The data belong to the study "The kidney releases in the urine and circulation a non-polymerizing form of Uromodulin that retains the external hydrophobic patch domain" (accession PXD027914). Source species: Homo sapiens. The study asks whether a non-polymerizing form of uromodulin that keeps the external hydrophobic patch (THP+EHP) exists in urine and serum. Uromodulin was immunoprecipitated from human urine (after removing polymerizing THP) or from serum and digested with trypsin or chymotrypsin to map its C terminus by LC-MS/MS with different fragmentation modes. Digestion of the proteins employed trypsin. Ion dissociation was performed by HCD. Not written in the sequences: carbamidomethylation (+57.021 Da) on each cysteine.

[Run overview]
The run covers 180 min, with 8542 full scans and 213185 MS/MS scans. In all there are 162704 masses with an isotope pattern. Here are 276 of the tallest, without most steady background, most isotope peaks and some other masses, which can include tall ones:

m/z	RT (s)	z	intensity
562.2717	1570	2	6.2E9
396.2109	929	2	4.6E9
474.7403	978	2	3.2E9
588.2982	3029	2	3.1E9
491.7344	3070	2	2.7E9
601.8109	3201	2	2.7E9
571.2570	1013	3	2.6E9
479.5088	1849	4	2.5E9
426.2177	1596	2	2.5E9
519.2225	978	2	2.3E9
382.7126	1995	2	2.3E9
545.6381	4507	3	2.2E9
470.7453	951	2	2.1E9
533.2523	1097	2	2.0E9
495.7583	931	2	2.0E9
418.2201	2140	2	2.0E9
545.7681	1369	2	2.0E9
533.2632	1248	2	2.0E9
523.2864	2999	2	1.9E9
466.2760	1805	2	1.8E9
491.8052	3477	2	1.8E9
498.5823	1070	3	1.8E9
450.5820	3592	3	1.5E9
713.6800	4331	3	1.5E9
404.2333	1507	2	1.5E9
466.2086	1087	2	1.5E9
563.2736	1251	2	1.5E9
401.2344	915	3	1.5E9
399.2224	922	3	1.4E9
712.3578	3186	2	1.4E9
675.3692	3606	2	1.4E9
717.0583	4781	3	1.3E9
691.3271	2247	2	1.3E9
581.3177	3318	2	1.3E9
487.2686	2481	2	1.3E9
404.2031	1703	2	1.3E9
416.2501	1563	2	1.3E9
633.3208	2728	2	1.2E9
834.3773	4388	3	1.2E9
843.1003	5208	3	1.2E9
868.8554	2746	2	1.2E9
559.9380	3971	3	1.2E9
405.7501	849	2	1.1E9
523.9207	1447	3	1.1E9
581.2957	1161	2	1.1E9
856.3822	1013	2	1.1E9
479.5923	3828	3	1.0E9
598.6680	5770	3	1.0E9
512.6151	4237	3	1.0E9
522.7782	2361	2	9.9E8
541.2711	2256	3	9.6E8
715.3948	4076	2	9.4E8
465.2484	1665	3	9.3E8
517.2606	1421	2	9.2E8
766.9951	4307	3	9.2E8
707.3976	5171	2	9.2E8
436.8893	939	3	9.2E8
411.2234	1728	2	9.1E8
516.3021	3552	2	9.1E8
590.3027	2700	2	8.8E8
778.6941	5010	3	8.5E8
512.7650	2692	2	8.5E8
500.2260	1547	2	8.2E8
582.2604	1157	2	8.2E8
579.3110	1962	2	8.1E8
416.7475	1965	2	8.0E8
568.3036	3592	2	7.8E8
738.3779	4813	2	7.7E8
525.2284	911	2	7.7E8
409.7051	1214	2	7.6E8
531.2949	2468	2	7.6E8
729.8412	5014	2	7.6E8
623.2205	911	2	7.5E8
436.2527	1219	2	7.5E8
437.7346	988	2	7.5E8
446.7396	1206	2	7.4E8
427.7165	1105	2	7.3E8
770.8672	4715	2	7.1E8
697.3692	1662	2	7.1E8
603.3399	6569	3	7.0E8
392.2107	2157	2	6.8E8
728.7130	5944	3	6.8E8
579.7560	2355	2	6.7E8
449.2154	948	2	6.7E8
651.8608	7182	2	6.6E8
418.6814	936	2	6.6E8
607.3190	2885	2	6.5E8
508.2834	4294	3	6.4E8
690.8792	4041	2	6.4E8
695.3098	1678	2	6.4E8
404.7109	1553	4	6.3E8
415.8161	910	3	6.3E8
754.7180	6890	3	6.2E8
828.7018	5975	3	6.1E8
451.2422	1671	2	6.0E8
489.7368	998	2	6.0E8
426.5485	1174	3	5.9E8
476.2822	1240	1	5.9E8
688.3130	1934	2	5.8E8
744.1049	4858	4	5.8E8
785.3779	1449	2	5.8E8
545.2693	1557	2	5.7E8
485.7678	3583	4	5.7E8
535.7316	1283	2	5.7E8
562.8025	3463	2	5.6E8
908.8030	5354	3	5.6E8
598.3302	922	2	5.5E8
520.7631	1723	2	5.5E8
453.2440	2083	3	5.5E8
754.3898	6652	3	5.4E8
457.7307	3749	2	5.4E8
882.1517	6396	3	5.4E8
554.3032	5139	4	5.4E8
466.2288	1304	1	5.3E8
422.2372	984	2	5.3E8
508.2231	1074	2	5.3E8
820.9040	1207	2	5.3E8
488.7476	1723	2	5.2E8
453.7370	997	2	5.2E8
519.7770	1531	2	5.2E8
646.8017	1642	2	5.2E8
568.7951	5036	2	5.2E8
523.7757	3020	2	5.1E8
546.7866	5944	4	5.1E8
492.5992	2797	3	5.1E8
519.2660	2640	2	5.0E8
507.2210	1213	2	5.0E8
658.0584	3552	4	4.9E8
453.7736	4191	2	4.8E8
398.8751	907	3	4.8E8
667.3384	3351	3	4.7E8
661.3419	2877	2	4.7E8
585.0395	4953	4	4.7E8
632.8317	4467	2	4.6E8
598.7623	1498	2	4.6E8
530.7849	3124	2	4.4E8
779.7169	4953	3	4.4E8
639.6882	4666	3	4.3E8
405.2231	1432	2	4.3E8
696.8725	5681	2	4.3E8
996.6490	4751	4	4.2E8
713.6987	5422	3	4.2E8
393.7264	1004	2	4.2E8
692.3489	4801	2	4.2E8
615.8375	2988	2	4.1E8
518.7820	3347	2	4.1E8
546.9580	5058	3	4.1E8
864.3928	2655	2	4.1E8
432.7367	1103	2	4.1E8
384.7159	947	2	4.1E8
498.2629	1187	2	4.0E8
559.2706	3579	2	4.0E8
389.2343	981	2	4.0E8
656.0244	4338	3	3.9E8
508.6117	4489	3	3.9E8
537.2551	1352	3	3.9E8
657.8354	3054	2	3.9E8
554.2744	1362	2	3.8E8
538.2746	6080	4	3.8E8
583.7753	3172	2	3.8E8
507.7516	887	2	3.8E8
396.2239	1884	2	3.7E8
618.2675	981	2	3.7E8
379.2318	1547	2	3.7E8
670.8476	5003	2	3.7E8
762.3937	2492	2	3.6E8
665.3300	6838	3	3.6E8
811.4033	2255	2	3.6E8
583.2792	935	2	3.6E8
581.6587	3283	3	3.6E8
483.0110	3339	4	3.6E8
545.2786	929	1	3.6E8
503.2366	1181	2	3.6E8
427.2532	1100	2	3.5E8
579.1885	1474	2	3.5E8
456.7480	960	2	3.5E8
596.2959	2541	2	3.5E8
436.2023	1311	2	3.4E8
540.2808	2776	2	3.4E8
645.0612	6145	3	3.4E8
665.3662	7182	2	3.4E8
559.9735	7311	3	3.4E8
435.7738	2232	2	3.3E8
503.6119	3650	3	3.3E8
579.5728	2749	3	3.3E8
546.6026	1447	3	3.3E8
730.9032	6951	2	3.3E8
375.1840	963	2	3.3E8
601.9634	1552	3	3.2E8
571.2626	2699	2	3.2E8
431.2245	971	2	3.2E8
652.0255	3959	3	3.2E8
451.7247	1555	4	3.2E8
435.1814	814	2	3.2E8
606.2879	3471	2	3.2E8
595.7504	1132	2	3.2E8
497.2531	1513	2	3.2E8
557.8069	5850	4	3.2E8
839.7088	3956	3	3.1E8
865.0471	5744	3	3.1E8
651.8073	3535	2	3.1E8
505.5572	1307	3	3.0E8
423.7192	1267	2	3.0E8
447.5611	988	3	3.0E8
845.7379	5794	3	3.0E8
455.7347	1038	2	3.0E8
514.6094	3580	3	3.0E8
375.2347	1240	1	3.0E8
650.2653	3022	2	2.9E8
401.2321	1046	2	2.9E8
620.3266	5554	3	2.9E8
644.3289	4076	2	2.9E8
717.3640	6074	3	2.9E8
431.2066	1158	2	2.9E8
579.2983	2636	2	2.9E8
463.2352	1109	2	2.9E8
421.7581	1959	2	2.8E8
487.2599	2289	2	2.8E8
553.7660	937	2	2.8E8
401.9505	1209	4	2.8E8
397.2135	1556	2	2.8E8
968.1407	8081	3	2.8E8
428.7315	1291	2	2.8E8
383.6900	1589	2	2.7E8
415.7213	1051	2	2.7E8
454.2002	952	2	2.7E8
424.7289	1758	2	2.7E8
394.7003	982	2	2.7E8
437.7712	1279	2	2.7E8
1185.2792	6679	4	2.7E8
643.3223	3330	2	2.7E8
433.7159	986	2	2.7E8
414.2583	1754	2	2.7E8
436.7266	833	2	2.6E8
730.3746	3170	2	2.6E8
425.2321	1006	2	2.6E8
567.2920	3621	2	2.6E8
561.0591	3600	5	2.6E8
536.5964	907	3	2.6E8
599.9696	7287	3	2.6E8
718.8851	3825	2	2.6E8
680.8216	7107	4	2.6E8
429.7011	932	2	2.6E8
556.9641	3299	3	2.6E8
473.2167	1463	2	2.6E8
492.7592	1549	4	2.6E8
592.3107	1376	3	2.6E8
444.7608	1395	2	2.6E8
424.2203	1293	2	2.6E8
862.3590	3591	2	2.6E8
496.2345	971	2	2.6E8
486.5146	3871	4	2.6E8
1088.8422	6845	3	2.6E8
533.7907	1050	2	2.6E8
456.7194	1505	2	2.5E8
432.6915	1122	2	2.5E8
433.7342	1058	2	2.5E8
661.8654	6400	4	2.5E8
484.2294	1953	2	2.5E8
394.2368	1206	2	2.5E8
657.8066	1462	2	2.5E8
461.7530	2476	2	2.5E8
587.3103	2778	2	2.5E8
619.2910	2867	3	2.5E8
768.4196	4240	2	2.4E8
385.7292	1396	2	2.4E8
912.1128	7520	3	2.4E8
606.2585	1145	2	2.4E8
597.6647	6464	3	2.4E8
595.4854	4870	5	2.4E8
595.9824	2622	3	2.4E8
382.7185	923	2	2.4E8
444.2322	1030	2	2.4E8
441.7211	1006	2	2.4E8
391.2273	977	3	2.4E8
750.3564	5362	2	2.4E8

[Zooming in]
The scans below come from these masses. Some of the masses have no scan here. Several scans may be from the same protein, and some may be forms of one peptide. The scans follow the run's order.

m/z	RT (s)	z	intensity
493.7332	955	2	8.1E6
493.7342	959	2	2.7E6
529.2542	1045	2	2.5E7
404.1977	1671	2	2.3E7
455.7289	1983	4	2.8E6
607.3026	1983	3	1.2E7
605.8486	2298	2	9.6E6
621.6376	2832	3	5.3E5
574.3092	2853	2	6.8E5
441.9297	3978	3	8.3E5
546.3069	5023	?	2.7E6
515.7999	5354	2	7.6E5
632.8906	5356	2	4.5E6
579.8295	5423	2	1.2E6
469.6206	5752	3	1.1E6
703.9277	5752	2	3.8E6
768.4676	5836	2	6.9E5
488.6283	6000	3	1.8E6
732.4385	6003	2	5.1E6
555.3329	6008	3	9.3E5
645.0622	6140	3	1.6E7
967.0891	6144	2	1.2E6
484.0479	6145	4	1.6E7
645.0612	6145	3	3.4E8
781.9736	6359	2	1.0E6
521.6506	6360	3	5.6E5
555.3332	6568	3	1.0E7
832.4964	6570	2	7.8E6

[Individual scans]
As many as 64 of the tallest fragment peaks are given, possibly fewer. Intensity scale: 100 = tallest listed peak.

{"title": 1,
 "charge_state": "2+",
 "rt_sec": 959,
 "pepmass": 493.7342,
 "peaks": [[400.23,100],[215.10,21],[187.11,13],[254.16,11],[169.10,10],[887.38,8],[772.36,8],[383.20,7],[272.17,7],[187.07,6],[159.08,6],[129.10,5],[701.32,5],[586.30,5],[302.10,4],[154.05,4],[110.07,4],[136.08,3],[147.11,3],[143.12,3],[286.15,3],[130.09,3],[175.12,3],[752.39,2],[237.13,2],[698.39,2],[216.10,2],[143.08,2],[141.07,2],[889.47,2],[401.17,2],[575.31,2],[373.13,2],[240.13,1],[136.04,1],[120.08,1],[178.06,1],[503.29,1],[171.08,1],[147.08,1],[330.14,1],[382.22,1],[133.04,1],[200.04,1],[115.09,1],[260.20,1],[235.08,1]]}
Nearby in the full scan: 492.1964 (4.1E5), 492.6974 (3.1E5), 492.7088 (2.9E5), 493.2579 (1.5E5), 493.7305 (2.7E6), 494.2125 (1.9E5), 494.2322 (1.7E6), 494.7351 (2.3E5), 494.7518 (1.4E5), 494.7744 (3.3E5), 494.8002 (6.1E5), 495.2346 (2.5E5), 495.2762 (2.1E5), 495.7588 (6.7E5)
Interpretation: VDADADPRQ (confidence 90%)
Protein: Monocyte differentiation antigen CD14 (CD14, P08571)
Ion assignments: y1+ 147.08; DA-CO internal 159.08; DA internal 187.07; a2+ 187.11; b2+ 215.10; b2+ isotope 216.10; PR internal 254.16; DAD internal 302.10; DADA internal 373.13; y3-H2O+ 382.22; y3-NH3+ 383.20; y3+ 400.23; b4+ 401.17; y5+ 586.30; y6+ 701.32; y7+ 772.36; y8+ 887.38

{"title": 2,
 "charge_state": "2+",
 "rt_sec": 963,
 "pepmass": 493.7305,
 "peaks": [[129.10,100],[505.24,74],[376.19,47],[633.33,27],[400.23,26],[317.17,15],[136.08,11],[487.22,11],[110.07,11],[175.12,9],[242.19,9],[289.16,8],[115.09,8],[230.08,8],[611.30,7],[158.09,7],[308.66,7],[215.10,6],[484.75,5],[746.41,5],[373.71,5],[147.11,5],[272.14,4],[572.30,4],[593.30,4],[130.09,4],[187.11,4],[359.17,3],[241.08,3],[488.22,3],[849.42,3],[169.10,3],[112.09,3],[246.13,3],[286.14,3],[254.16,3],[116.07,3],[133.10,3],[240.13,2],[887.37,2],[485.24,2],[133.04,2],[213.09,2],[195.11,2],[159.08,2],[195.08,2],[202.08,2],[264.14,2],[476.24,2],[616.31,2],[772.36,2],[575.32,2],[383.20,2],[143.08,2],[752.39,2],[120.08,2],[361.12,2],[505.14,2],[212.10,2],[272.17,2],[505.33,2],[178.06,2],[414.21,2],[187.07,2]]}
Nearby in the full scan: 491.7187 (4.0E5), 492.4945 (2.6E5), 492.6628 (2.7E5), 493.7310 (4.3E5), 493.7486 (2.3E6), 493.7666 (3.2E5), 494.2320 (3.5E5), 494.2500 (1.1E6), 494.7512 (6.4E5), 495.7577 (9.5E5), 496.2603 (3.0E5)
Interpretation: VDADADPRQ (confidence 30%)
Protein: Monocyte differentiation antigen CD14 (CD14, P08571), if the peptide is right
Ion assignments: imm(R-NH3) 112.09; a2+ 187.11; b2+ 215.10; b3+ 286.14; y3-NH3+ 383.20; y3+ 400.23; y7+ 772.36; y8+ 887.37

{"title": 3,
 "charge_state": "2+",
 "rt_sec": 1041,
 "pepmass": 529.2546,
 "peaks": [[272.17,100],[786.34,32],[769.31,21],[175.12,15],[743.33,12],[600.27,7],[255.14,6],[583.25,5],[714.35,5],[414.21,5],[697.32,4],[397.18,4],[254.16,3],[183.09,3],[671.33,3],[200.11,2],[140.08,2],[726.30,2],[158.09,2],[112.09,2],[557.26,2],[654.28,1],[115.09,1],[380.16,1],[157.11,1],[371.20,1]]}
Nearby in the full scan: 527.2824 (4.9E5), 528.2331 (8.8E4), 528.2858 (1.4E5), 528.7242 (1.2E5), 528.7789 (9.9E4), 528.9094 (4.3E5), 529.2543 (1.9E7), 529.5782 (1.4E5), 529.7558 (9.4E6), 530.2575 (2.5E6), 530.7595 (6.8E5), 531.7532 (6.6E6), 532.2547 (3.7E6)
Interpretation: (+43.01)-RVDADADPR (confidence 85%)
Protein: Monocyte differentiation antigen CD14 (CD14, P08571)
Ion assignments: imm(R-NH3) 112.09; y1-H2O+ 157.11; y1-NH3+ 158.09; y1+ 175.12; b1+ 200.11; y2-H2O+ 254.16; y2-NH3+ 255.14; y2+ 272.17; b3-NH3+ 397.18; b3+ 414.21; b5-NH3+ 583.25; b5+ 600.27; b6-NH3+ 654.28; b7-NH3+ 769.31; b7+ 786.34

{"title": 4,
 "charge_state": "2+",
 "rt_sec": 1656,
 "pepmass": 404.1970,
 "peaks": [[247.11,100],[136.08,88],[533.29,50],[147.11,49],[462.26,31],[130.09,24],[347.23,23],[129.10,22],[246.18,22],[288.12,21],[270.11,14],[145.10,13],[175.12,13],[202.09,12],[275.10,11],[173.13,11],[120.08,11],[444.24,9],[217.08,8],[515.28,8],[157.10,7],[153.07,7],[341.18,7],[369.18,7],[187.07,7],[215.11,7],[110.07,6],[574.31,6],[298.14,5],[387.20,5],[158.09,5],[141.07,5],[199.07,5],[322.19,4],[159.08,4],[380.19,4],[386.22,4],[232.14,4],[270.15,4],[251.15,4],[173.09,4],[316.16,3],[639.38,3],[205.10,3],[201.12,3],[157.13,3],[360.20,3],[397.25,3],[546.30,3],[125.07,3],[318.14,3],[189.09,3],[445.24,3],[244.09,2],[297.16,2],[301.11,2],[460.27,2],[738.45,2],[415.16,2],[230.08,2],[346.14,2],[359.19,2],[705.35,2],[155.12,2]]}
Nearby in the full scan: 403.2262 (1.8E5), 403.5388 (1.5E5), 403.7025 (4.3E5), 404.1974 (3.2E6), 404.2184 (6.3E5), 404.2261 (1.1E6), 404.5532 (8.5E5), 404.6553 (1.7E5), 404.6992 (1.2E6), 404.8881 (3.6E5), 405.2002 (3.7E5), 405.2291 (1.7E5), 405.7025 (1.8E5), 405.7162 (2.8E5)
Interpretation: (-17.03)-QYADTVK (confidence 98%)
Protein: Monocyte differentiation antigen CD14 (CD14, P08571)
Ion assignments: y1-H2O+ 129.10; y1-NH3+ 130.09; imm(Y) 136.08; y1+ 147.11; AD-CO internal 159.08; TV-CO internal 173.13; AD internal 187.07; DT-CO internal 189.09; DT-H2O internal 199.07; TV internal 201.12; DT internal 217.08; y2+ 246.18; a2+ 247.11; ADT-H2O internal 270.11; b2+ 275.10; ADT internal 288.12; a3+ 318.14; b3+ 346.14; y3+ 347.23; y4-H2O+ 444.24; y4+ 462.26; y5-H2O+ 515.28; y5+ 533.29

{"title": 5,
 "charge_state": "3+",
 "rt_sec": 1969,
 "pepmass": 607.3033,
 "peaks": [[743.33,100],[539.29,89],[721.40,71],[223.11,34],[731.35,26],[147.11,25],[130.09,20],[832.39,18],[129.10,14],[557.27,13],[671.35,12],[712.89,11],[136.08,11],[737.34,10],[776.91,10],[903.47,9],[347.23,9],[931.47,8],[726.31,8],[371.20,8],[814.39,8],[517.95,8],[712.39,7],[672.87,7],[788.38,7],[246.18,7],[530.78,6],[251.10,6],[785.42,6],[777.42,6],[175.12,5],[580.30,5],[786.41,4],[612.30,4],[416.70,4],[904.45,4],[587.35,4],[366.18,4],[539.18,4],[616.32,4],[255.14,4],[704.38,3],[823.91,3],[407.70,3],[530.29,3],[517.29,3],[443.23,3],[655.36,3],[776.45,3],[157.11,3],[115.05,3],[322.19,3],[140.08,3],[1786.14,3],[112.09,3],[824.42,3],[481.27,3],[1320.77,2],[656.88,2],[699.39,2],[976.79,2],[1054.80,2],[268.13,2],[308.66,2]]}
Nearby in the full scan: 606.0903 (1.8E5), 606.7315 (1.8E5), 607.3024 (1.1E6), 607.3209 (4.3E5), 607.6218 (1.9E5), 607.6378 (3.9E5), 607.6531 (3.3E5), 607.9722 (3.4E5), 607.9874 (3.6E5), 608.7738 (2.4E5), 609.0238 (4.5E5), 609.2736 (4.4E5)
Compared with scan 4, this peptide measures about 1012.51 Da heavier. Recurring here: that scan's y1+, y2+ and y3+.
Interpretation: RVDADADPRQYADTVK (confidence 99%)
Protein: Monocyte differentiation antigen CD14 (CD14, P08571)
Ion assignments: imm(R-NH3) 112.09; y1-H2O+ 129.10; y1-NH3+ 130.09; imm(Y) 136.08; y1+ 147.11; y2+ 246.18; y3+ 347.23; b3+ 371.20; y9-H2O++ 530.29; y9-NH3++ 530.78; y9++ 539.29; b5+ 557.27; PRQYA internal 616.32; b7-NH3+ 726.31; PRQYAD internal 731.35; b13++ 737.34; b7+ 743.33; y7+ 824.42; y15++ 832.39

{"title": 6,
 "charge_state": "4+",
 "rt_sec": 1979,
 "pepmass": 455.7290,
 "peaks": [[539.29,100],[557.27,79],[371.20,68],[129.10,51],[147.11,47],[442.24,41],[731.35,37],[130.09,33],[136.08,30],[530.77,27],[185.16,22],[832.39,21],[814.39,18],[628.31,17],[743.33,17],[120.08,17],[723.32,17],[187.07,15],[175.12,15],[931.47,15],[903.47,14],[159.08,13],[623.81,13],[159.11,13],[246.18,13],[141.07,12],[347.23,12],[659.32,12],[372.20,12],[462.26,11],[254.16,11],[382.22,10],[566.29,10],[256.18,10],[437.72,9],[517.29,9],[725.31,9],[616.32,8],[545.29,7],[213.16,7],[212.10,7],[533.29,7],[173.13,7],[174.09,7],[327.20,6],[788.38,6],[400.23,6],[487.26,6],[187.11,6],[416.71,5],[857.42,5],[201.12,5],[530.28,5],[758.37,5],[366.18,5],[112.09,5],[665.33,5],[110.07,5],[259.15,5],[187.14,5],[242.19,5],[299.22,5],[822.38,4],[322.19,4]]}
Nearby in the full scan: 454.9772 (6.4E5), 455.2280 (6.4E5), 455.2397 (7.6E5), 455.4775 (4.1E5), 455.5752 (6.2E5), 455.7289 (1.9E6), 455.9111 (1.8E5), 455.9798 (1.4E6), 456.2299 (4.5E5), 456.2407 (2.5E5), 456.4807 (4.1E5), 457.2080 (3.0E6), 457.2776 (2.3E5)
The same neutral mass as scan 5, in a different charge state and at about the same time. The peaks in common include scan 5's b3+, b5+, b7+, y1+, y2+, y3+, y9++ and y15++.
Interpretation: RVDADADPRQYADTVK (confidence 99%)
Protein: Monocyte differentiation antigen CD14 (CD14, P08571)
Ion assignments: imm(R-NH3) 112.09; b2-NH3++ 120.08; y1-H2O+ 129.10; y1-NH3+ 130.09; imm(Y) 136.08; y1+ 147.11; DA-CO internal 159.08; TV-CO internal 173.13; DA internal 187.07; TV internal 201.12; y2+ 246.18; PR internal 254.16; b2+ 256.18; y3+ 347.23; b3+ 371.20; PRQ internal 382.22; y15++++ 416.71; b4+ 442.24; y4+ 462.26; y9-H2O++ 530.28; y9-NH3++ 530.77; y5+ 533.29; y9++ 539.29; PRQY internal 545.29; b5+ 557.27; PRQYA internal 616.32; y11-NH3++ 623.81; b6+ 628.31; b7-H2O+ 725.31; PRQYAD internal 731.35; b7+ 743.33; b8-H2O+ 822.38; y15++ 832.39

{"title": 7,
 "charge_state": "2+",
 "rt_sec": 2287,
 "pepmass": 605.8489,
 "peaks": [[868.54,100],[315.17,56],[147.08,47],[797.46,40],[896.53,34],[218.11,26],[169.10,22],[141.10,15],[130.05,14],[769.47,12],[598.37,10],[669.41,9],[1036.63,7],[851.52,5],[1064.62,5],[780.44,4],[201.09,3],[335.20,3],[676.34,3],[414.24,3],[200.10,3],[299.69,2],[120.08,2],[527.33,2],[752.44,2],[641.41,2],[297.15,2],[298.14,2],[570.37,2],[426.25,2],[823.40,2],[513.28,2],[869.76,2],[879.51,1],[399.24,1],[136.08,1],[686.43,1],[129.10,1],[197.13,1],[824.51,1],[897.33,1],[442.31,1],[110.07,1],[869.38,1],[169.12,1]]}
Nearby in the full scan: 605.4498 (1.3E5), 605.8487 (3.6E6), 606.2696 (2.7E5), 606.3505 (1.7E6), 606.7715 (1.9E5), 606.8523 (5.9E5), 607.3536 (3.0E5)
Interpretation: RLTVGAAQVPAQ (confidence 99%)
Protein: Monocyte differentiation antigen CD14 (CD14, P08571)
Ion assignments: y1-NH3+ 130.05; PA-CO internal 141.10; y1+ 147.08; PA internal 169.10; VP internal 197.13; y2-H2O+ 200.10; y2-NH3+ 201.09; y2+ 218.11; y3-H2O+ 297.15; y3-NH3+ 298.14; b6++ 299.69; y3+ 315.17; b7++ 335.20; b8++ 399.24; y4+ 414.24; b5+ 527.33; a6+ 570.37; b6+ 598.37; a7+ 641.41; b7+ 669.41; a8+ 769.47; b8-NH3+ 780.44; b8+ 797.46; a9+ 868.54; b9-NH3+ 879.51; b9+ 896.53; a11+ 1036.63; b11+ 1064.62

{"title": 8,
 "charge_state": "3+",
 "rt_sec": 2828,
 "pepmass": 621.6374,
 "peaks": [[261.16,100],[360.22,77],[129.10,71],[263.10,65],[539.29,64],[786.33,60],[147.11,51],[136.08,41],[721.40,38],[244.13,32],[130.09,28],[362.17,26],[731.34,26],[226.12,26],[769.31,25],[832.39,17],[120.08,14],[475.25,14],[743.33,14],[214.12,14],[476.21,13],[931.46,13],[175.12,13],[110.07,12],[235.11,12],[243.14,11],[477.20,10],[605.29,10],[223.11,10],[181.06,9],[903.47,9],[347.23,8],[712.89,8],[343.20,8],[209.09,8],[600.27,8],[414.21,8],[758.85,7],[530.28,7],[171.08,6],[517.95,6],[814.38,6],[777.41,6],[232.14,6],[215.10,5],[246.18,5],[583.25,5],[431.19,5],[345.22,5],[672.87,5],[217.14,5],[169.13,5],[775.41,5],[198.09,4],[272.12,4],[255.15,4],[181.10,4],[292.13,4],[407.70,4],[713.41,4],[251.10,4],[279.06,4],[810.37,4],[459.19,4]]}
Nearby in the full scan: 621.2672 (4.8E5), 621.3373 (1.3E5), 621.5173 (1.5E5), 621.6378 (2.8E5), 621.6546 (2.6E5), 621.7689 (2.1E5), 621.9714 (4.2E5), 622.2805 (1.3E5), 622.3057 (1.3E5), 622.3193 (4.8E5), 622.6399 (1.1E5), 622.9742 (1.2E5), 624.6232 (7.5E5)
Interpretation: (+43.01)-RVDADADPRQYADTVK (confidence 35%)
Protein: Monocyte differentiation antigen CD14 (CD14, P08571), if the peptide is right
Ion assignments: y1-H2O+ 129.10; y1-NH3+ 130.09; imm(Y) 136.08; y1+ 147.11; y2+ 246.18; b5-NH3++ 292.13; y3+ 347.23; b3+ 414.21; y9-H2O++ 530.28; y9++ 539.29; b5+ 600.27; b13++ 758.85; b7-NH3+ 769.31; b7+ 786.33

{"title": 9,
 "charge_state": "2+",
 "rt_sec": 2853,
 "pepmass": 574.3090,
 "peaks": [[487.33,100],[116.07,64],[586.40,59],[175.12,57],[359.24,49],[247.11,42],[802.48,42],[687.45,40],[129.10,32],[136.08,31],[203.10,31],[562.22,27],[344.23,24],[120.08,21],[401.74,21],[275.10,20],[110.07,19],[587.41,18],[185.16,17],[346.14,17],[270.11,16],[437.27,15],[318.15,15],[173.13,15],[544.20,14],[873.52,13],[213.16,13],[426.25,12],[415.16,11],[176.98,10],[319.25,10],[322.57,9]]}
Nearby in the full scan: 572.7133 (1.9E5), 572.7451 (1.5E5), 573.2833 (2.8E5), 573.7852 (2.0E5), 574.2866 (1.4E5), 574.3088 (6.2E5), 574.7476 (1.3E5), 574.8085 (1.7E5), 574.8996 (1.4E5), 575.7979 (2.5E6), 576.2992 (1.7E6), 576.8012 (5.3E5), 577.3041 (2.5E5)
Compared with scan 4, the neutral mass is about 340.22 Da heavier. Recurring here: scan 4's b2+ and b3+. Shifted by that mass: scan 4's y1+ to 487.33 (y4+ here), y2+ to 586.40 (y5+ here), y3+ to 687.45 (y6+ here), y4+ to 802.48 (y7+ here), y5+ to 873.52 (y8+ here).
Interpretation: (-17.03)-QYADTVKALR (confidence 99%)
Protein: Monocyte differentiation antigen CD14 (CD14, P08571)
Ion assignments: imm(Y) 136.08; y1+ 175.12; a2+ 247.11; b2+ 275.10; a3+ 318.15; y6++ 344.23; b3+ 346.14; y3+ 359.24; y7++ 401.74; y8++ 437.27; y4+ 487.33; b5-H2O+ 544.20; b5+ 562.22; y5+ 586.40; y6+ 687.45; y7+ 802.48; y8+ 873.52

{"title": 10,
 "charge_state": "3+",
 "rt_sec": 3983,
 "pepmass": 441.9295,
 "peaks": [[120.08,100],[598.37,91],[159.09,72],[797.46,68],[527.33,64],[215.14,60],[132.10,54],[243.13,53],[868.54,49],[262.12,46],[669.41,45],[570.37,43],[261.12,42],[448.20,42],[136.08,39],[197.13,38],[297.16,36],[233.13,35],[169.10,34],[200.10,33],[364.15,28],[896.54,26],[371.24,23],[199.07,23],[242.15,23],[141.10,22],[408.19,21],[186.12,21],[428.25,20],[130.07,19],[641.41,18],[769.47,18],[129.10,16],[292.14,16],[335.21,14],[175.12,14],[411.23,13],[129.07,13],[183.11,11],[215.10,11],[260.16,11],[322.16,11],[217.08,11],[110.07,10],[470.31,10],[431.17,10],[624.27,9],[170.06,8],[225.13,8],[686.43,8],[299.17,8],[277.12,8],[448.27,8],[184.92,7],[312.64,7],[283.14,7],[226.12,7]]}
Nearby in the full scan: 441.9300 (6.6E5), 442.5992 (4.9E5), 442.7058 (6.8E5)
Compared with scan 7, the neutral mass is about 113.08 Da heavier. Recurring here: scan 7's b5+, b6+, b7+, b7++, b8+ and b9+. Moved by the same mass: scan 7's y1+ to 260.16 (y2+ here), y3+ to 428.25 (y4+ here).
Interpretation: RLTVGAAQVPAQL (confidence 99%)
Protein: Monocyte differentiation antigen CD14 (CD14, P08571)
Ion assignments: y1+ 132.10; b3++ 186.12; GAA internal 200.10; y2-H2O+ 242.15; y2-NH3+ 243.13; y2+ 260.16; PAQ internal 297.16; AQV internal 299.17; b7++ 335.21; b3+ 371.24; y4-NH3+ 411.23; y4+ 428.25; b4+ 470.31; b5+ 527.33; a6+ 570.37; b6+ 598.37; a7+ 641.41; b7+ 669.41; a8+ 769.47; b8+ 797.46; a9+ 868.54; b9+ 896.54

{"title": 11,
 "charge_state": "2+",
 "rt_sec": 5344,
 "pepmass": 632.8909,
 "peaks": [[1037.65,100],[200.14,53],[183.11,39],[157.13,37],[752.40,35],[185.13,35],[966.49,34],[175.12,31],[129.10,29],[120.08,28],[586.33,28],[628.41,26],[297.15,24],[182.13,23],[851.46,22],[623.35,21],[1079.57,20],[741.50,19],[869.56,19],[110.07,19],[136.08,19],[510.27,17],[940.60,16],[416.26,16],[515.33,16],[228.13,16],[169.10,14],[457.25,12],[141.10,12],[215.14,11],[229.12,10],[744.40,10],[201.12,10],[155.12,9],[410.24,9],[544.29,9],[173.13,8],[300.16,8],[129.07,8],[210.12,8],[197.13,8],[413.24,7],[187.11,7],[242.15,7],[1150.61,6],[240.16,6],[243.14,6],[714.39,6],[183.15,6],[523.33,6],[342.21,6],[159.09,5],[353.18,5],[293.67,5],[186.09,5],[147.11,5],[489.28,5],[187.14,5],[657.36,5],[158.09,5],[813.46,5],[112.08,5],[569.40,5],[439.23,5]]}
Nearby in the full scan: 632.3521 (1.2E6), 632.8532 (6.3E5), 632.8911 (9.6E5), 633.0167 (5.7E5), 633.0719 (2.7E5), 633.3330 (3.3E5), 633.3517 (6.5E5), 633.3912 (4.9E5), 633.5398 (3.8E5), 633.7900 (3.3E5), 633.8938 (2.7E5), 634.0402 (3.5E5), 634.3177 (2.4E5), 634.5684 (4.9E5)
Interpretation: QVPAQLLVGALR (confidence 99%)
Protein: Monocyte differentiation antigen CD14 (CD14, P08571)
Ion assignments: y1-NH3+ 158.09; y1+ 175.12; a2+ 200.14; b2-H2O+ 210.12; b2+ 228.13; GAL internal 242.15; PAQ internal 297.15; PAQL internal 410.24; y4+ 416.26; y5+ 515.33; PAQLL internal 523.33; y6+ 628.41; y7+ 741.50; y8+ 869.56; y10+ 1037.65

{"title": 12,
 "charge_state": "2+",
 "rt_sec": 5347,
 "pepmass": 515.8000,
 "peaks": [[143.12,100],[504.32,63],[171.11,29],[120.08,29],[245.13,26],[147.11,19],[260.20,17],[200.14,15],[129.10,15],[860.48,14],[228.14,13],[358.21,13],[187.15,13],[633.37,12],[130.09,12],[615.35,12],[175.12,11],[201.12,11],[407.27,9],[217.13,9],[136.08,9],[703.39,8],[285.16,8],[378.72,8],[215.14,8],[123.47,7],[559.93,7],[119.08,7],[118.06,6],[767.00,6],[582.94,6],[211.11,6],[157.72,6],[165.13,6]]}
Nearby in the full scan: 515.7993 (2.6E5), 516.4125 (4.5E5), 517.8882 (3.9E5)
Interpretation: GLNLEPFLK (confidence 99%)
Protein: Monocyte differentiation antigen CD14 (CD14, P08571)
Ion assignments: imm(F) 120.08; y1-H2O+ 129.10; y1-NH3+ 130.09; a2+ 143.12; y1+ 147.11; b2+ 171.11; LN-CO internal 200.14; PF-CO internal 217.13; LN internal 228.14; PF internal 245.13; y2+ 260.20; b3+ 285.16; PFL internal 358.21; y3+ 407.27; y4+ 504.32; y5-H2O+ 615.35; y5+ 633.37; y7+ 860.48

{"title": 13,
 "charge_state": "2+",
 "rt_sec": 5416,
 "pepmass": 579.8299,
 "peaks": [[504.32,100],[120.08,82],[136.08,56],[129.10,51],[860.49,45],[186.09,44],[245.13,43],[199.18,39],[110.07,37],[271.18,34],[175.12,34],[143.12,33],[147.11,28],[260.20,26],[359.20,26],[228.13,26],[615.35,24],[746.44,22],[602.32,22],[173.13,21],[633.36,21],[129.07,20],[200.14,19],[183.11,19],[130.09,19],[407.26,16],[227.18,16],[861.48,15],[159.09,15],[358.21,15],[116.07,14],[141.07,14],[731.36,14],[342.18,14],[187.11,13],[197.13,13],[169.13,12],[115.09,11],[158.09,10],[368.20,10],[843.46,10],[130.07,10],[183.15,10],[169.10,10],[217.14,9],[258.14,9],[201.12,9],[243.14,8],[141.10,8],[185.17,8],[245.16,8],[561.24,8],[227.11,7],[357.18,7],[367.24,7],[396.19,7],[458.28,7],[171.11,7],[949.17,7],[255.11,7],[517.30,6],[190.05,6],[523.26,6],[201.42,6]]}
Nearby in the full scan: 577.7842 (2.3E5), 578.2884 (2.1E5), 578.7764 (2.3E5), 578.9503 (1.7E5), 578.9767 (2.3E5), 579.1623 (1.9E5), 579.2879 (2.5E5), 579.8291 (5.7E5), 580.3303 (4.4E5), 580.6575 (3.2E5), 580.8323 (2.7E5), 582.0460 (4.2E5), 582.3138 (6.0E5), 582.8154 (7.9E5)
Relative to scan 12, the neutral mass is about 128.06 Da heavier. Recurring here: scan 12's y1+, y2+, y3+, y4+, y5+ and y7+.
Interpretation: AGGLNLEPFLK (confidence 99%)
Protein: Monocyte differentiation antigen CD14 (CD14, P08571)
Ion assignments: imm(F) 120.08; b2+ 129.07; y1-H2O+ 129.10; y1-NH3+ 130.09; y1+ 147.11; a3+ 158.09; b3+ 186.09; GGL internal 228.13; y2+ 260.20; GGLN internal 342.18; NLE internal 357.18; PFL internal 358.21; b5-NH3+ 396.19; y3+ 407.26; y4+ 504.32; y5-H2O+ 615.35; y5+ 633.36; y6+ 746.44; y7-NH3+ 843.46; y7+ 860.49

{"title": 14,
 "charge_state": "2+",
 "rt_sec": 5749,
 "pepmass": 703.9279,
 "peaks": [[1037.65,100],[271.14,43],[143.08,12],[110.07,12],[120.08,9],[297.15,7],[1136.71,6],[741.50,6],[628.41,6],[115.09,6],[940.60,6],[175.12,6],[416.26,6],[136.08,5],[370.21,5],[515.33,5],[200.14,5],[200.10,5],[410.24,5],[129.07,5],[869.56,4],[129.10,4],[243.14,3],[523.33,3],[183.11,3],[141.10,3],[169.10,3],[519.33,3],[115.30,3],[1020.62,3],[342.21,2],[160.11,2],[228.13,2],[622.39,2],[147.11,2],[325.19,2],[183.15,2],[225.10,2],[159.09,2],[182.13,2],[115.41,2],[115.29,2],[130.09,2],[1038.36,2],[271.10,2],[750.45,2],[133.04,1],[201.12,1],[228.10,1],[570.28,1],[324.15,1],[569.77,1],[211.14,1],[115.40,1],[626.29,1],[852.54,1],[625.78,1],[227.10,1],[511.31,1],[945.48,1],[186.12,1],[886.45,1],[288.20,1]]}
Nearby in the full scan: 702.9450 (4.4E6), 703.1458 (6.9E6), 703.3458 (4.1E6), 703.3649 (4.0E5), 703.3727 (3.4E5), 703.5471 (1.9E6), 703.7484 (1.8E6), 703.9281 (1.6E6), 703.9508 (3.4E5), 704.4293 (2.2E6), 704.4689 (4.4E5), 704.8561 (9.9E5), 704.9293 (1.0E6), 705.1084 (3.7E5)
Relative to scan 11, this peptide measures about 142.07 Da heavier. Shared peaks include that scan's y1+, y4+, y5+, y6+, y7+, y8+ and y10+. Shifted by that mass: that scan's b2+ to 370.21 (b4+ here).
Interpretation: AAQVPAQLLVGALR (confidence 99%)
Protein: Monocyte differentiation antigen CD14 (CD14, P08571)
Ion assignments: a2+ 115.09; GA internal 129.07; PA-CO internal 141.10; b2+ 143.08; PA internal 169.10; y1+ 175.12; AQ internal 200.10; QV-CO internal 200.14; QV internal 228.13; a3+ 243.14; b3+ 271.14; y2+ 288.20; PAQ internal 297.15; QVP internal 325.19; y3-NH3+ 342.21; b4+ 370.21; PAQL internal 410.24; y4+ 416.26; y5+ 515.33; y10++ 519.33; PAQLL internal 523.33; PAQLLV internal 622.39; y6+ 628.41; y7+ 741.50; y8-NH3+ 852.54; y8+ 869.56; y9+ 940.60; y10-NH3+ 1020.62; y10+ 1037.65; y11+ 1136.71

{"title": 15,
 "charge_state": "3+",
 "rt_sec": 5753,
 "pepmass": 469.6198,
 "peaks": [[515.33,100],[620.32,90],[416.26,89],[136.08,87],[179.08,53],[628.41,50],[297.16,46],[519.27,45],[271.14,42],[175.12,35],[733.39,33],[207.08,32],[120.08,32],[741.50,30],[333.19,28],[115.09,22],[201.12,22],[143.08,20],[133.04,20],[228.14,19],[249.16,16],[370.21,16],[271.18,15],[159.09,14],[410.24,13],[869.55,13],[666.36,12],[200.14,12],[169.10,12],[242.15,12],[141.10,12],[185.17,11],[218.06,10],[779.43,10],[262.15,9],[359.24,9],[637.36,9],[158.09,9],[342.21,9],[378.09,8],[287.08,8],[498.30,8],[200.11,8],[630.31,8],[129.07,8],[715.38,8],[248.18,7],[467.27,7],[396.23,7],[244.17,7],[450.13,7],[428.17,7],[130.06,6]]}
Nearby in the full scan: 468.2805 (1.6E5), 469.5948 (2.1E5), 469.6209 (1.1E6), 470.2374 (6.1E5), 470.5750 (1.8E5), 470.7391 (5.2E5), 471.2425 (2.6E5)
Same neutral mass as scan 14, at another charge and at about the same time. Recurring here: that scan's b3+, b4+, y1+, y4+, y5+, y6+, y7+ and y8+.
Interpretation: AAQVPAQLLVGALR (confidence 99%)
Protein: Monocyte differentiation antigen CD14 (CD14, P08571)
Ion assignments: a2+ 115.09; b2+ 143.08; y1-NH3+ 158.09; y1+ 175.12; VGA internal 228.14; GAL internal 242.15; b3+ 271.14; y2-NH3+ 271.18; PAQ internal 297.16; y3-NH3+ 342.21; y3+ 359.24; b4+ 370.21; AQVP internal 396.23; PAQL internal 410.24; y4+ 416.26; y5-NH3+ 498.30; y5+ 515.33; y6+ 628.41; b7+ 666.36; y7+ 741.50; b8+ 779.43; y8+ 869.55

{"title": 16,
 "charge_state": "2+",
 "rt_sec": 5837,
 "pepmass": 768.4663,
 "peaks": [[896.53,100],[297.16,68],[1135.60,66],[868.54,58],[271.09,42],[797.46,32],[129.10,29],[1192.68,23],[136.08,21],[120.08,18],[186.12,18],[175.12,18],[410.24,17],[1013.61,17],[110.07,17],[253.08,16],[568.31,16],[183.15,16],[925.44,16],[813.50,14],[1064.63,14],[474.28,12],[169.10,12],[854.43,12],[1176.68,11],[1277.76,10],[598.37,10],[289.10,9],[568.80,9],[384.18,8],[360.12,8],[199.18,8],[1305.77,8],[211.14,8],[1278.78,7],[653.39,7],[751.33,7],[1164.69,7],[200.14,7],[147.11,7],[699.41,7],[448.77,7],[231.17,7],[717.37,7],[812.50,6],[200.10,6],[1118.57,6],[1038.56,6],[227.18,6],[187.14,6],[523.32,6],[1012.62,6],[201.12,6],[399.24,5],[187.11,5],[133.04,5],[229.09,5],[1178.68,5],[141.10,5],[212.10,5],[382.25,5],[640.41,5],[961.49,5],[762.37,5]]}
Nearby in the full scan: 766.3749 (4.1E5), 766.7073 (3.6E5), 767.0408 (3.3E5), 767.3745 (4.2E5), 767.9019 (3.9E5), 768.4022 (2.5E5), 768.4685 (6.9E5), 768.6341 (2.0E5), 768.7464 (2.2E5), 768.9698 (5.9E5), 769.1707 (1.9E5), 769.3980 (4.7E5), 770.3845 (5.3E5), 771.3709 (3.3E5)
Compared with scan 10, the neutral mass is about 212.15 Da heavier. Shared peaks include scan 10's b6+, b8+ and b9+. Shifted by that mass: scan 10's y4+ to 640.41 (y6+ here).
Interpretation: RLTVGAAQVPAQLLV (confidence 75%)
Protein: Monocyte differentiation antigen CD14 (CD14, P08571), if the peptide is right
Ion assignments: GAA internal 200.10; y2+ 231.17; PAQ internal 297.16; b8++ 399.24; PAQL internal 410.24; b9++ 448.77; PAQLL internal 523.32; b6+ 598.37; y6+ 640.41; b13++ 653.39; b8+ 797.46; a9+ 868.54; b9+ 896.53; b11+ 1064.63; a12+ 1164.69; b12+ 1192.68; a13+ 1277.76; b13+ 1305.77

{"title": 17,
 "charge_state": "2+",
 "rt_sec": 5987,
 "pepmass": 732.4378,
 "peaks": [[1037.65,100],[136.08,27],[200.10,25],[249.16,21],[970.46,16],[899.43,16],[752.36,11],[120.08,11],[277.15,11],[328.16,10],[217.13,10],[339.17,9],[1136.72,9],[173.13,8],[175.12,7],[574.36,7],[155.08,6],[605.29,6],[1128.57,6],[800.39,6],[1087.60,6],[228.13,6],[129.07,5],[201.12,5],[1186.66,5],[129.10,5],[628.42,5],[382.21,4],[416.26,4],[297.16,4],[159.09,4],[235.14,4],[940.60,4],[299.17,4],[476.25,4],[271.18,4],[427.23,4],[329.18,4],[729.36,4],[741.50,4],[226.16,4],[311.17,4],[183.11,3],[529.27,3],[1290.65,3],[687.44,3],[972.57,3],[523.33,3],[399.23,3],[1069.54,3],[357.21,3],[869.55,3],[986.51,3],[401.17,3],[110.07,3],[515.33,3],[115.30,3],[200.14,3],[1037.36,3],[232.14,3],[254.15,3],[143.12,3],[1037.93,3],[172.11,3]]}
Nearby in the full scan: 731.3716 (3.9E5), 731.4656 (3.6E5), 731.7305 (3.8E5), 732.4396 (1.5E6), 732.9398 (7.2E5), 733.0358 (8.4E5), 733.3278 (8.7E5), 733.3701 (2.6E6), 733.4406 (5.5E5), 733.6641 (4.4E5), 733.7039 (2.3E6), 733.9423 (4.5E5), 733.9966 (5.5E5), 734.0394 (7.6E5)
Against scan 14, the neutral mass is about 57.02 Da heavier. The peaks in common include that scan's y1+, y4+, y5+, y6+, y7+, y9+, y10+ and y11+. Shifted by that mass: that scan's b2+ to 200.10 (b3+ here), b3+ to 328.16 (b4+ here), b4+ to 427.23 (b5+ here).
Interpretation: GAAQVPAQLLVGALR (confidence 99%)
Protein: Monocyte differentiation antigen CD14 (CD14, P08571)
Ion assignments: b2+ 129.07; a3+ 172.11; y1+ 175.12; b3+ 200.10; QV-CO internal 200.14; QV internal 228.13; y2-NH3+ 271.18; PAQ internal 297.16; AQV internal 299.17; b4+ 328.16; y4-NH3+ 399.23; y4+ 416.26; b5+ 427.23; y5+ 515.33; PAQLL internal 523.33; y6+ 628.42; y7+ 741.50; y9+ 940.60; y10+ 1037.65; y11+ 1136.72

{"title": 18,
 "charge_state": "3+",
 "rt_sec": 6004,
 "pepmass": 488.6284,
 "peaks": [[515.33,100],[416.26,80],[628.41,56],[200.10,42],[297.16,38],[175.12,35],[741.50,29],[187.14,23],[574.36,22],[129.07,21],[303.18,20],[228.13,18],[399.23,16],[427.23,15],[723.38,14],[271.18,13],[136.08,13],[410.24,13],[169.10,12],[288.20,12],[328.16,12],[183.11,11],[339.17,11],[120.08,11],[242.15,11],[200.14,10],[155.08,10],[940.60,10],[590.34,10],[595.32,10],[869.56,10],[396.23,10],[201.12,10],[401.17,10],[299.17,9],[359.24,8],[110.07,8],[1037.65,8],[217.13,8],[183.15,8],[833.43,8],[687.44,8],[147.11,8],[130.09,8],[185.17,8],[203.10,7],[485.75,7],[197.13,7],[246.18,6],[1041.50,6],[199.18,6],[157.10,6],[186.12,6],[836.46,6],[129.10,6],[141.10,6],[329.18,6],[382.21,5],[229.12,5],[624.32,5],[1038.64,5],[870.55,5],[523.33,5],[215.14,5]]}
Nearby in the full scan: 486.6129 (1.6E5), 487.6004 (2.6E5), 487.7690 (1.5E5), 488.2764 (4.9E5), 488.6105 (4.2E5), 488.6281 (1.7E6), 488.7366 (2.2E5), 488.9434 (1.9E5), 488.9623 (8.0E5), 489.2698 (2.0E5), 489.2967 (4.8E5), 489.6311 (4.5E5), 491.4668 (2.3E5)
Same neutral mass as scan 17, at another charge and at about the same time. Recurring here: scan 17's b5+, y1+, y4+, y5+, y6+, y7+, y9+ and y10+.
Interpretation: GAAQVPAQLLVGALR (confidence 99%)
Protein: Monocyte differentiation antigen CD14 (CD14, P08571)
Ion assignments: b2+ 129.07; VG-CO internal 129.10; PA-CO internal 141.10; VG internal 157.10; PA internal 169.10; y1+ 175.12; VP internal 197.13; b3+ 200.10; QV-CO internal 200.14; QV internal 228.13; QL internal 242.15; y2-NH3+ 271.18; y2+ 288.20; PAQ internal 297.16; AQV internal 299.17; b4+ 328.16; y3+ 359.24; AQVP internal 396.23; y4-NH3+ 399.23; PAQL internal 410.24; y4+ 416.26; b5+ 427.23; y5+ 515.33; b7+ 595.32; y6+ 628.41; b8+ 723.38; y7+ 741.50; b9+ 836.46; y8+ 869.56; y9+ 940.60; y10+ 1037.65

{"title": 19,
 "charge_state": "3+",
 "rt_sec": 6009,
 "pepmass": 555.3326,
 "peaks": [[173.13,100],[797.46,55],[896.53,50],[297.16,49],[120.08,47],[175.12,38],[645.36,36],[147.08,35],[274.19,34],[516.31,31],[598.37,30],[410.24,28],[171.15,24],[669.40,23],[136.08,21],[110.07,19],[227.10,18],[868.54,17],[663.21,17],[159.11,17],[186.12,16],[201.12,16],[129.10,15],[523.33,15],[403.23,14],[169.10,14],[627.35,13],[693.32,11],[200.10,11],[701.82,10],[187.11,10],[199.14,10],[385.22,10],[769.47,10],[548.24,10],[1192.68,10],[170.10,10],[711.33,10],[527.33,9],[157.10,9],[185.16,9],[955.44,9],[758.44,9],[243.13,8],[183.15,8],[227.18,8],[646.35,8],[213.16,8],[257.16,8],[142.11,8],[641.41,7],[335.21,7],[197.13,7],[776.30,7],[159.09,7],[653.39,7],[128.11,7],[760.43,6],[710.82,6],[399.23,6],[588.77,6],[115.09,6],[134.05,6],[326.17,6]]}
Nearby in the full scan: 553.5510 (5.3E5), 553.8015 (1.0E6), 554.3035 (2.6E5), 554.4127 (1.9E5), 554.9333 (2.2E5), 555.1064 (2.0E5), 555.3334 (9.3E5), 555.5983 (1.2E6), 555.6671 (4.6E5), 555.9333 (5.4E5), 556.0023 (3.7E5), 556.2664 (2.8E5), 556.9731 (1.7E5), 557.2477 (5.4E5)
Compared with scan 10, the neutral mass is about 340.21 Da heavier. Shared peaks include that scan's b3++, b5+, b6+, b7+, b7++, b8+ and b9+.
Interpretation: RLTVGAAQVPAQLLVGA (confidence 99%)
Protein: Monocyte differentiation antigen CD14 (CD14, P08571)
Ion assignments: y2+ 147.08; b3++ 186.12; GAA internal 200.10; PAQ internal 297.16; b7++ 335.21; b8++ 399.23; PAQL internal 410.24; PAQLL internal 523.33; b5+ 527.33; b6+ 598.37; a7+ 641.41; b13++ 653.39; b7+ 669.40; a8+ 769.47; b8+ 797.46; a9+ 868.54; b9+ 896.53; b12+ 1192.68

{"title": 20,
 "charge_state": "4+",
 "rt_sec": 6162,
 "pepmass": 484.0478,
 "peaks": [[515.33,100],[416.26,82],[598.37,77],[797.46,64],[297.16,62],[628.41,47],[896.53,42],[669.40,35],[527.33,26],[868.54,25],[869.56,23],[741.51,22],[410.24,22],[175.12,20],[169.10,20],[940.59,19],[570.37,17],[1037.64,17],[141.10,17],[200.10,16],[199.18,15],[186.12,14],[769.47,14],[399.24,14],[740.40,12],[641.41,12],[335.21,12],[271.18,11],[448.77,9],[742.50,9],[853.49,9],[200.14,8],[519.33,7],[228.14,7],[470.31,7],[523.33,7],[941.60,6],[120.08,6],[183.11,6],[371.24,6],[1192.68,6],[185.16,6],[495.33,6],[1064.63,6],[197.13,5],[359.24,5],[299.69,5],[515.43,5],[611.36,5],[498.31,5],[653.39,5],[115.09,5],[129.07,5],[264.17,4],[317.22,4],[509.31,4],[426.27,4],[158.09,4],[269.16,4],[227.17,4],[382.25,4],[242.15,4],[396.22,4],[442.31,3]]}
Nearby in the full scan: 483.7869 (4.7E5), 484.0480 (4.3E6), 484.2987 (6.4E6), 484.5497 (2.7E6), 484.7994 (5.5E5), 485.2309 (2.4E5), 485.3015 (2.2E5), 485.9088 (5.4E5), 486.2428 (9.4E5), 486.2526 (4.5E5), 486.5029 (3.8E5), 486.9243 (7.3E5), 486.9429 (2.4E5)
Compared with scan 19, this peptide measures about 269.19 Da heavier. Shared peaks include scan 19's b6+, b7+, b7++, b8+, b8++, b9+, b12+ and b13++. Shifted by that mass: that scan's y2+ to 416.26 (y4+ here).
Interpretation: RLTVGAAQVPAQLLVGALR (confidence 99%)
Protein: Monocyte differentiation antigen CD14 (CD14, P08571)
Ion assignments: GA internal 129.07; PA-CO internal 141.10; y1-NH3+ 158.09; PA internal 169.10; y1+ 175.12; b3++ 186.12; VP internal 197.13; LL-CO internal 199.18; AQ internal 200.10; QV-CO internal 200.14; LL internal 227.17; QV internal 228.14; QL internal 242.15; b5++ 264.17; y2-NH3+ 271.18; PAQ internal 297.16; b6++ 299.69; b7++ 335.21; y3+ 359.24; b3+ 371.24; AQVP internal 396.22; b8++ 399.24; PAQL internal 410.24; y4+ 416.26; AQLL internal 426.27; a4+ 442.31; b9++ 448.77; b4+ 470.31; y5-NH3+ 498.31; y5+ 515.33; y10++ 519.33; PAQLL internal 523.33; b5+ 527.33; a6+ 570.37; b6+ 598.37; y6+ 628.41; a7+ 641.41; b13++ 653.39; b7+ 669.40; a8+ 769.47; b8+ 797.46; a9+ 868.54; y8+ 869.56; b9+ 896.53; y9+ 940.59; y10+ 1037.64; b12+ 1192.68

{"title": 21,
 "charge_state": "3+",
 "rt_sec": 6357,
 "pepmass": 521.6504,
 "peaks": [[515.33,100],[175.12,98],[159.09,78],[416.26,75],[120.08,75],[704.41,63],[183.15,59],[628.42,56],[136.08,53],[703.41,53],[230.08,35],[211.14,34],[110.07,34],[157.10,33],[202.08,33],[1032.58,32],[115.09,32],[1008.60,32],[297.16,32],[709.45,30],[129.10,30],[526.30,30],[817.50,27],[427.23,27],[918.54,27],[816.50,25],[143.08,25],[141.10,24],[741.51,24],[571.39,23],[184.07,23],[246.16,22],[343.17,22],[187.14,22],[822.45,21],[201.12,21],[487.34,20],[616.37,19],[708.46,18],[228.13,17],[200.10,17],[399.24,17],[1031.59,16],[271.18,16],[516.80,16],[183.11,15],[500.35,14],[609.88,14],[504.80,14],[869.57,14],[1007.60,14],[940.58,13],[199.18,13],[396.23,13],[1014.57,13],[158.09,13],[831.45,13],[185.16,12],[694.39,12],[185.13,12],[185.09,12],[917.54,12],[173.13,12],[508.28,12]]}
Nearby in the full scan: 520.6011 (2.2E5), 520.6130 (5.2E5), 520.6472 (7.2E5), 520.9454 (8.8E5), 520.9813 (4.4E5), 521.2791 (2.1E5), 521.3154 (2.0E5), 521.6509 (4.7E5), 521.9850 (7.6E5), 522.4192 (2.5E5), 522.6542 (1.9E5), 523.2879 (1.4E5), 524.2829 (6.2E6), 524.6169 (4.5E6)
Against scan 18, the neutral mass is about 99.07 Da heavier. The peaks in common include scan 18's y1+, y4+, y5+, y6+, y7+ and y8+. Moved by the same mass: scan 18's b2+ to 228.13 (b3+ here), b4+ to 427.23 (b5+ here), b5+ to 526.30 (b6+ here), b7+ to 694.39 (b8+ here), b8+ to 822.45 (b9+ here).
Interpretation: VGAAQVPAQLLVGALR (confidence 99%)
Protein: Monocyte differentiation antigen CD14 (CD14, P08571)
Ion assignments: a2+ 129.10; b2+ 157.10; y1-NH3+ 158.09; y1+ 175.12; GAA internal 200.10; b3+ 228.13; y2-NH3+ 271.18; PAQ internal 297.16; AQVP internal 396.23; y4-NH3+ 399.24; y4+ 416.26; b5+ 427.23; y5+ 515.33; b6+ 526.30; y6+ 628.42; b8+ 694.39; y7+ 741.51; b9+ 822.45; y8+ 869.57; b11-NH3+ 1031.59

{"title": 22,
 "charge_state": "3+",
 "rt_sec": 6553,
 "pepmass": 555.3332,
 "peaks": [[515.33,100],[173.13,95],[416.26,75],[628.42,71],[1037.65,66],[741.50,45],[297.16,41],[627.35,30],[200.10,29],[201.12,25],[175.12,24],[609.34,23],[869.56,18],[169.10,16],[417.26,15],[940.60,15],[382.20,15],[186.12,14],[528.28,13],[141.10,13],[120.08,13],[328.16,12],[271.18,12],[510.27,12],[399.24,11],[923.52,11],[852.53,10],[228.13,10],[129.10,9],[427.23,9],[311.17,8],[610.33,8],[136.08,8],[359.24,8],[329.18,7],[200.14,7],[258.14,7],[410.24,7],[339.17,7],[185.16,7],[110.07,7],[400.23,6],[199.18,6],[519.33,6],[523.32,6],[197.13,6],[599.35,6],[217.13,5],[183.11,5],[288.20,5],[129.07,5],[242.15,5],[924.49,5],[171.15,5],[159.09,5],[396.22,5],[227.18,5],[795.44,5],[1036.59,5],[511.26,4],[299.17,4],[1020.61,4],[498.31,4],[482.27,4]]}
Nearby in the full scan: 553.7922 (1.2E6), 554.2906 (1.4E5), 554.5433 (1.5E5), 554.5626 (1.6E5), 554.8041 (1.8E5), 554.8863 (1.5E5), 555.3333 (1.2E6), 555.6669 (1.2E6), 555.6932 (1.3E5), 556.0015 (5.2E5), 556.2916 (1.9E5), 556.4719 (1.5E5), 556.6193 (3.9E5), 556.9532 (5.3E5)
Against scan 21, the neutral mass is about 101.05 Da heavier. The peaks in common include scan 21's y1+, y4+, y5+, y6+, y7+ and y8+. Shifted by that mass: that scan's b2+ to 258.14 (b3+ here), b3+ to 329.18 (b4+ here), b5+ to 528.28 (b6+ here), b6+ to 627.35 (b7+ here), b8+ to 795.44 (b9+ here).
Interpretation: TVGAAQVPAQLLVGALR (confidence 99%)
Protein: Monocyte differentiation antigen CD14 (CD14, P08571)
Ion assignments: GA internal 129.07; PA-CO internal 141.10; PA internal 169.10; a2+ 173.13; y1+ 175.12; b2-H2O+ 183.11; VP internal 197.13; LL-CO internal 199.18; AQ internal 200.10; QV-CO internal 200.14; b2+ 201.12; LL internal 227.18; QV internal 228.13; QL internal 242.15; b3+ 258.14; y2-NH3+ 271.18; y2+ 288.20; PAQ internal 297.16; AQV internal 299.17; b4-H2O+ 311.17; GAAQ internal 328.16; b4+ 329.18; y3+ 359.24; b5-H2O+ 382.20; AQVP internal 396.22; y4-NH3+ 399.24; PAQL internal 410.24; y4+ 416.26; y5-NH3+ 498.31; b6-H2O+ 510.27; y5+ 515.33; y10++ 519.33; PAQLL internal 523.32; b6+ 528.28; b7-H2O+ 609.34; b7+ 627.35; y6+ 628.42; y7+ 741.50; b9+ 795.44; y8-NH3+ 852.53; y8+ 869.56; y9+ 940.60; y10-NH3+ 1020.61; b11+ 1036.59; y10+ 1037.65

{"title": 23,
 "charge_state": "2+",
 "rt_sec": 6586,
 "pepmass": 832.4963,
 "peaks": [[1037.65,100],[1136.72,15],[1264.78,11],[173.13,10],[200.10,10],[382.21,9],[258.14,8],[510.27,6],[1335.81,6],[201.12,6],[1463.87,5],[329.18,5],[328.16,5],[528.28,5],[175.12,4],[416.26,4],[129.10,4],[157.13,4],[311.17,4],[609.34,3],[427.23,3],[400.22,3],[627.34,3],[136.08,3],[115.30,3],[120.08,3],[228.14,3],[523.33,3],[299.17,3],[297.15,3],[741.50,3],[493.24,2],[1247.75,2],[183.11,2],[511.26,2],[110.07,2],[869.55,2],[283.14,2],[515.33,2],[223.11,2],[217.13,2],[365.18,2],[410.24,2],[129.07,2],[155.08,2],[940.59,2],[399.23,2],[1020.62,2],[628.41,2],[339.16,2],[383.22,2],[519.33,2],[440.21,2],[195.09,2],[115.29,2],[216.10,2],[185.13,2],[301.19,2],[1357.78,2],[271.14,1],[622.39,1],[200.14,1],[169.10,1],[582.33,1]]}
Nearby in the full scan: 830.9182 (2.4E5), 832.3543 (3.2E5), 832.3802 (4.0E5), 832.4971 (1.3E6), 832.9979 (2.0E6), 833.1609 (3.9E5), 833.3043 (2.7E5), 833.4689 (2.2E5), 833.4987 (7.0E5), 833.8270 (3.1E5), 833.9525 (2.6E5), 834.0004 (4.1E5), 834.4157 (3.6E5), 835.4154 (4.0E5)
The same neutral mass as scan 22, at another charge. The peaks in common include that scan's y4+, y5+, y6+, y7+, y8+, y9+, y10+ and y10++.
Interpretation: TVGAAQVPAQLLVGALR (confidence 99%)
Protein: Monocyte differentiation antigen CD14 (CD14, P08571)
Ion assignments: GA internal 129.07; AL-CO internal 157.13; PA internal 169.10; a2+ 173.13; y1+ 175.12; b2-H2O+ 183.11; AL internal 185.13; AQ internal 200.10; QV-CO internal 200.14; b2+ 201.12; QV internal 228.14; b3+ 258.14; AAQ internal 271.14; PAQ internal 297.15; AQV internal 299.17; a4+ 301.19; b4-H2O+ 311.17; GAAQ internal 328.16; b4+ 329.18; b5-H2O+ 382.21; y4-NH3+ 399.23; b5+ 400.22; PAQL internal 410.24; y4+ 416.26; b6-H2O+ 510.27; b6-NH3+ 511.26; y5+ 515.33; y10++ 519.33; PAQLL internal 523.33; b6+ 528.28; b7-H2O+ 609.34; PAQLLV internal 622.39; b7+ 627.34; y6+ 628.41; y7+ 741.50; y8+ 869.55; y9+ 940.59; y10-NH3+ 1020.62; y10+ 1037.65; y11+ 1136.72; y12-NH3+ 1247.75; y12+ 1264.78; y13+ 1335.81; y15+ 1463.87

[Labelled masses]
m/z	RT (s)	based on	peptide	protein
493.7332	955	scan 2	VDADADPRQ (only a guess)	CD14, if the peptide is right
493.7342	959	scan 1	VDADADPRQ	CD14
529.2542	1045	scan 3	(+43.01)-RVDADADPR	CD14
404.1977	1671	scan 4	(-17.03)-QYADTVK	CD14
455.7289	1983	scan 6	RVDADADPRQYADTVK	CD14
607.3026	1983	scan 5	RVDADADPRQYADTVK	CD14
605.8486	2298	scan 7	RLTVGAAQVPAQ	CD14
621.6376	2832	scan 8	(+43.01)-RVDADADPRQYADTVK (only a guess)	CD14, if the peptide is right
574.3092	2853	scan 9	(-17.03)-QYADTVKALR	CD14
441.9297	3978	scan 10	RLTVGAAQVPAQL	CD14
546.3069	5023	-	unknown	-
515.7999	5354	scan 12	GLNLEPFLK	CD14
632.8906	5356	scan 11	QVPAQLLVGALR	CD14
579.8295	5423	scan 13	AGGLNLEPFLK	CD14
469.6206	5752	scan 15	AAQVPAQLLVGALR	CD14
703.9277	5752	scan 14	AAQVPAQLLVGALR	CD14
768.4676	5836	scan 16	RLTVGAAQVPAQLLV (uncertain)	CD14, if the peptide is right
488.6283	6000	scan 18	GAAQVPAQLLVGALR	CD14
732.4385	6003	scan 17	GAAQVPAQLLVGALR	CD14
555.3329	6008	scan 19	RLTVGAAQVPAQLLVGA	CD14
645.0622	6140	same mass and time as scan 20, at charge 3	RLTVGAAQVPAQLLVGALR	CD14
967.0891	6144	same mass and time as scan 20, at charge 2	RLTVGAAQVPAQLLVGALR	CD14
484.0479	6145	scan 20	RLTVGAAQVPAQLLVGALR	CD14
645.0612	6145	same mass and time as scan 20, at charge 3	RLTVGAAQVPAQLLVGALR	CD14
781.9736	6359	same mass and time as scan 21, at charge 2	VGAAQVPAQLLVGALR	CD14
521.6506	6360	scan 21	VGAAQVPAQLLVGALR	CD14
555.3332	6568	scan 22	TVGAAQVPAQLLVGALR	CD14
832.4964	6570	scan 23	TVGAAQVPAQLLVGALR	CD14

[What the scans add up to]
- Scans 1, 3, 4, 5, 6, 7, 9, 10, 11, 12, 13, 14, 15, 17, 18, 19, 20, 21, 22 and 23: 16 peptides of Monocyte differentiation antigen CD14 (CD14, P08571). These scans cover residues 61-90 and 93-111 of its 375 residues. Scans 2, 8 and 16 may belong here too.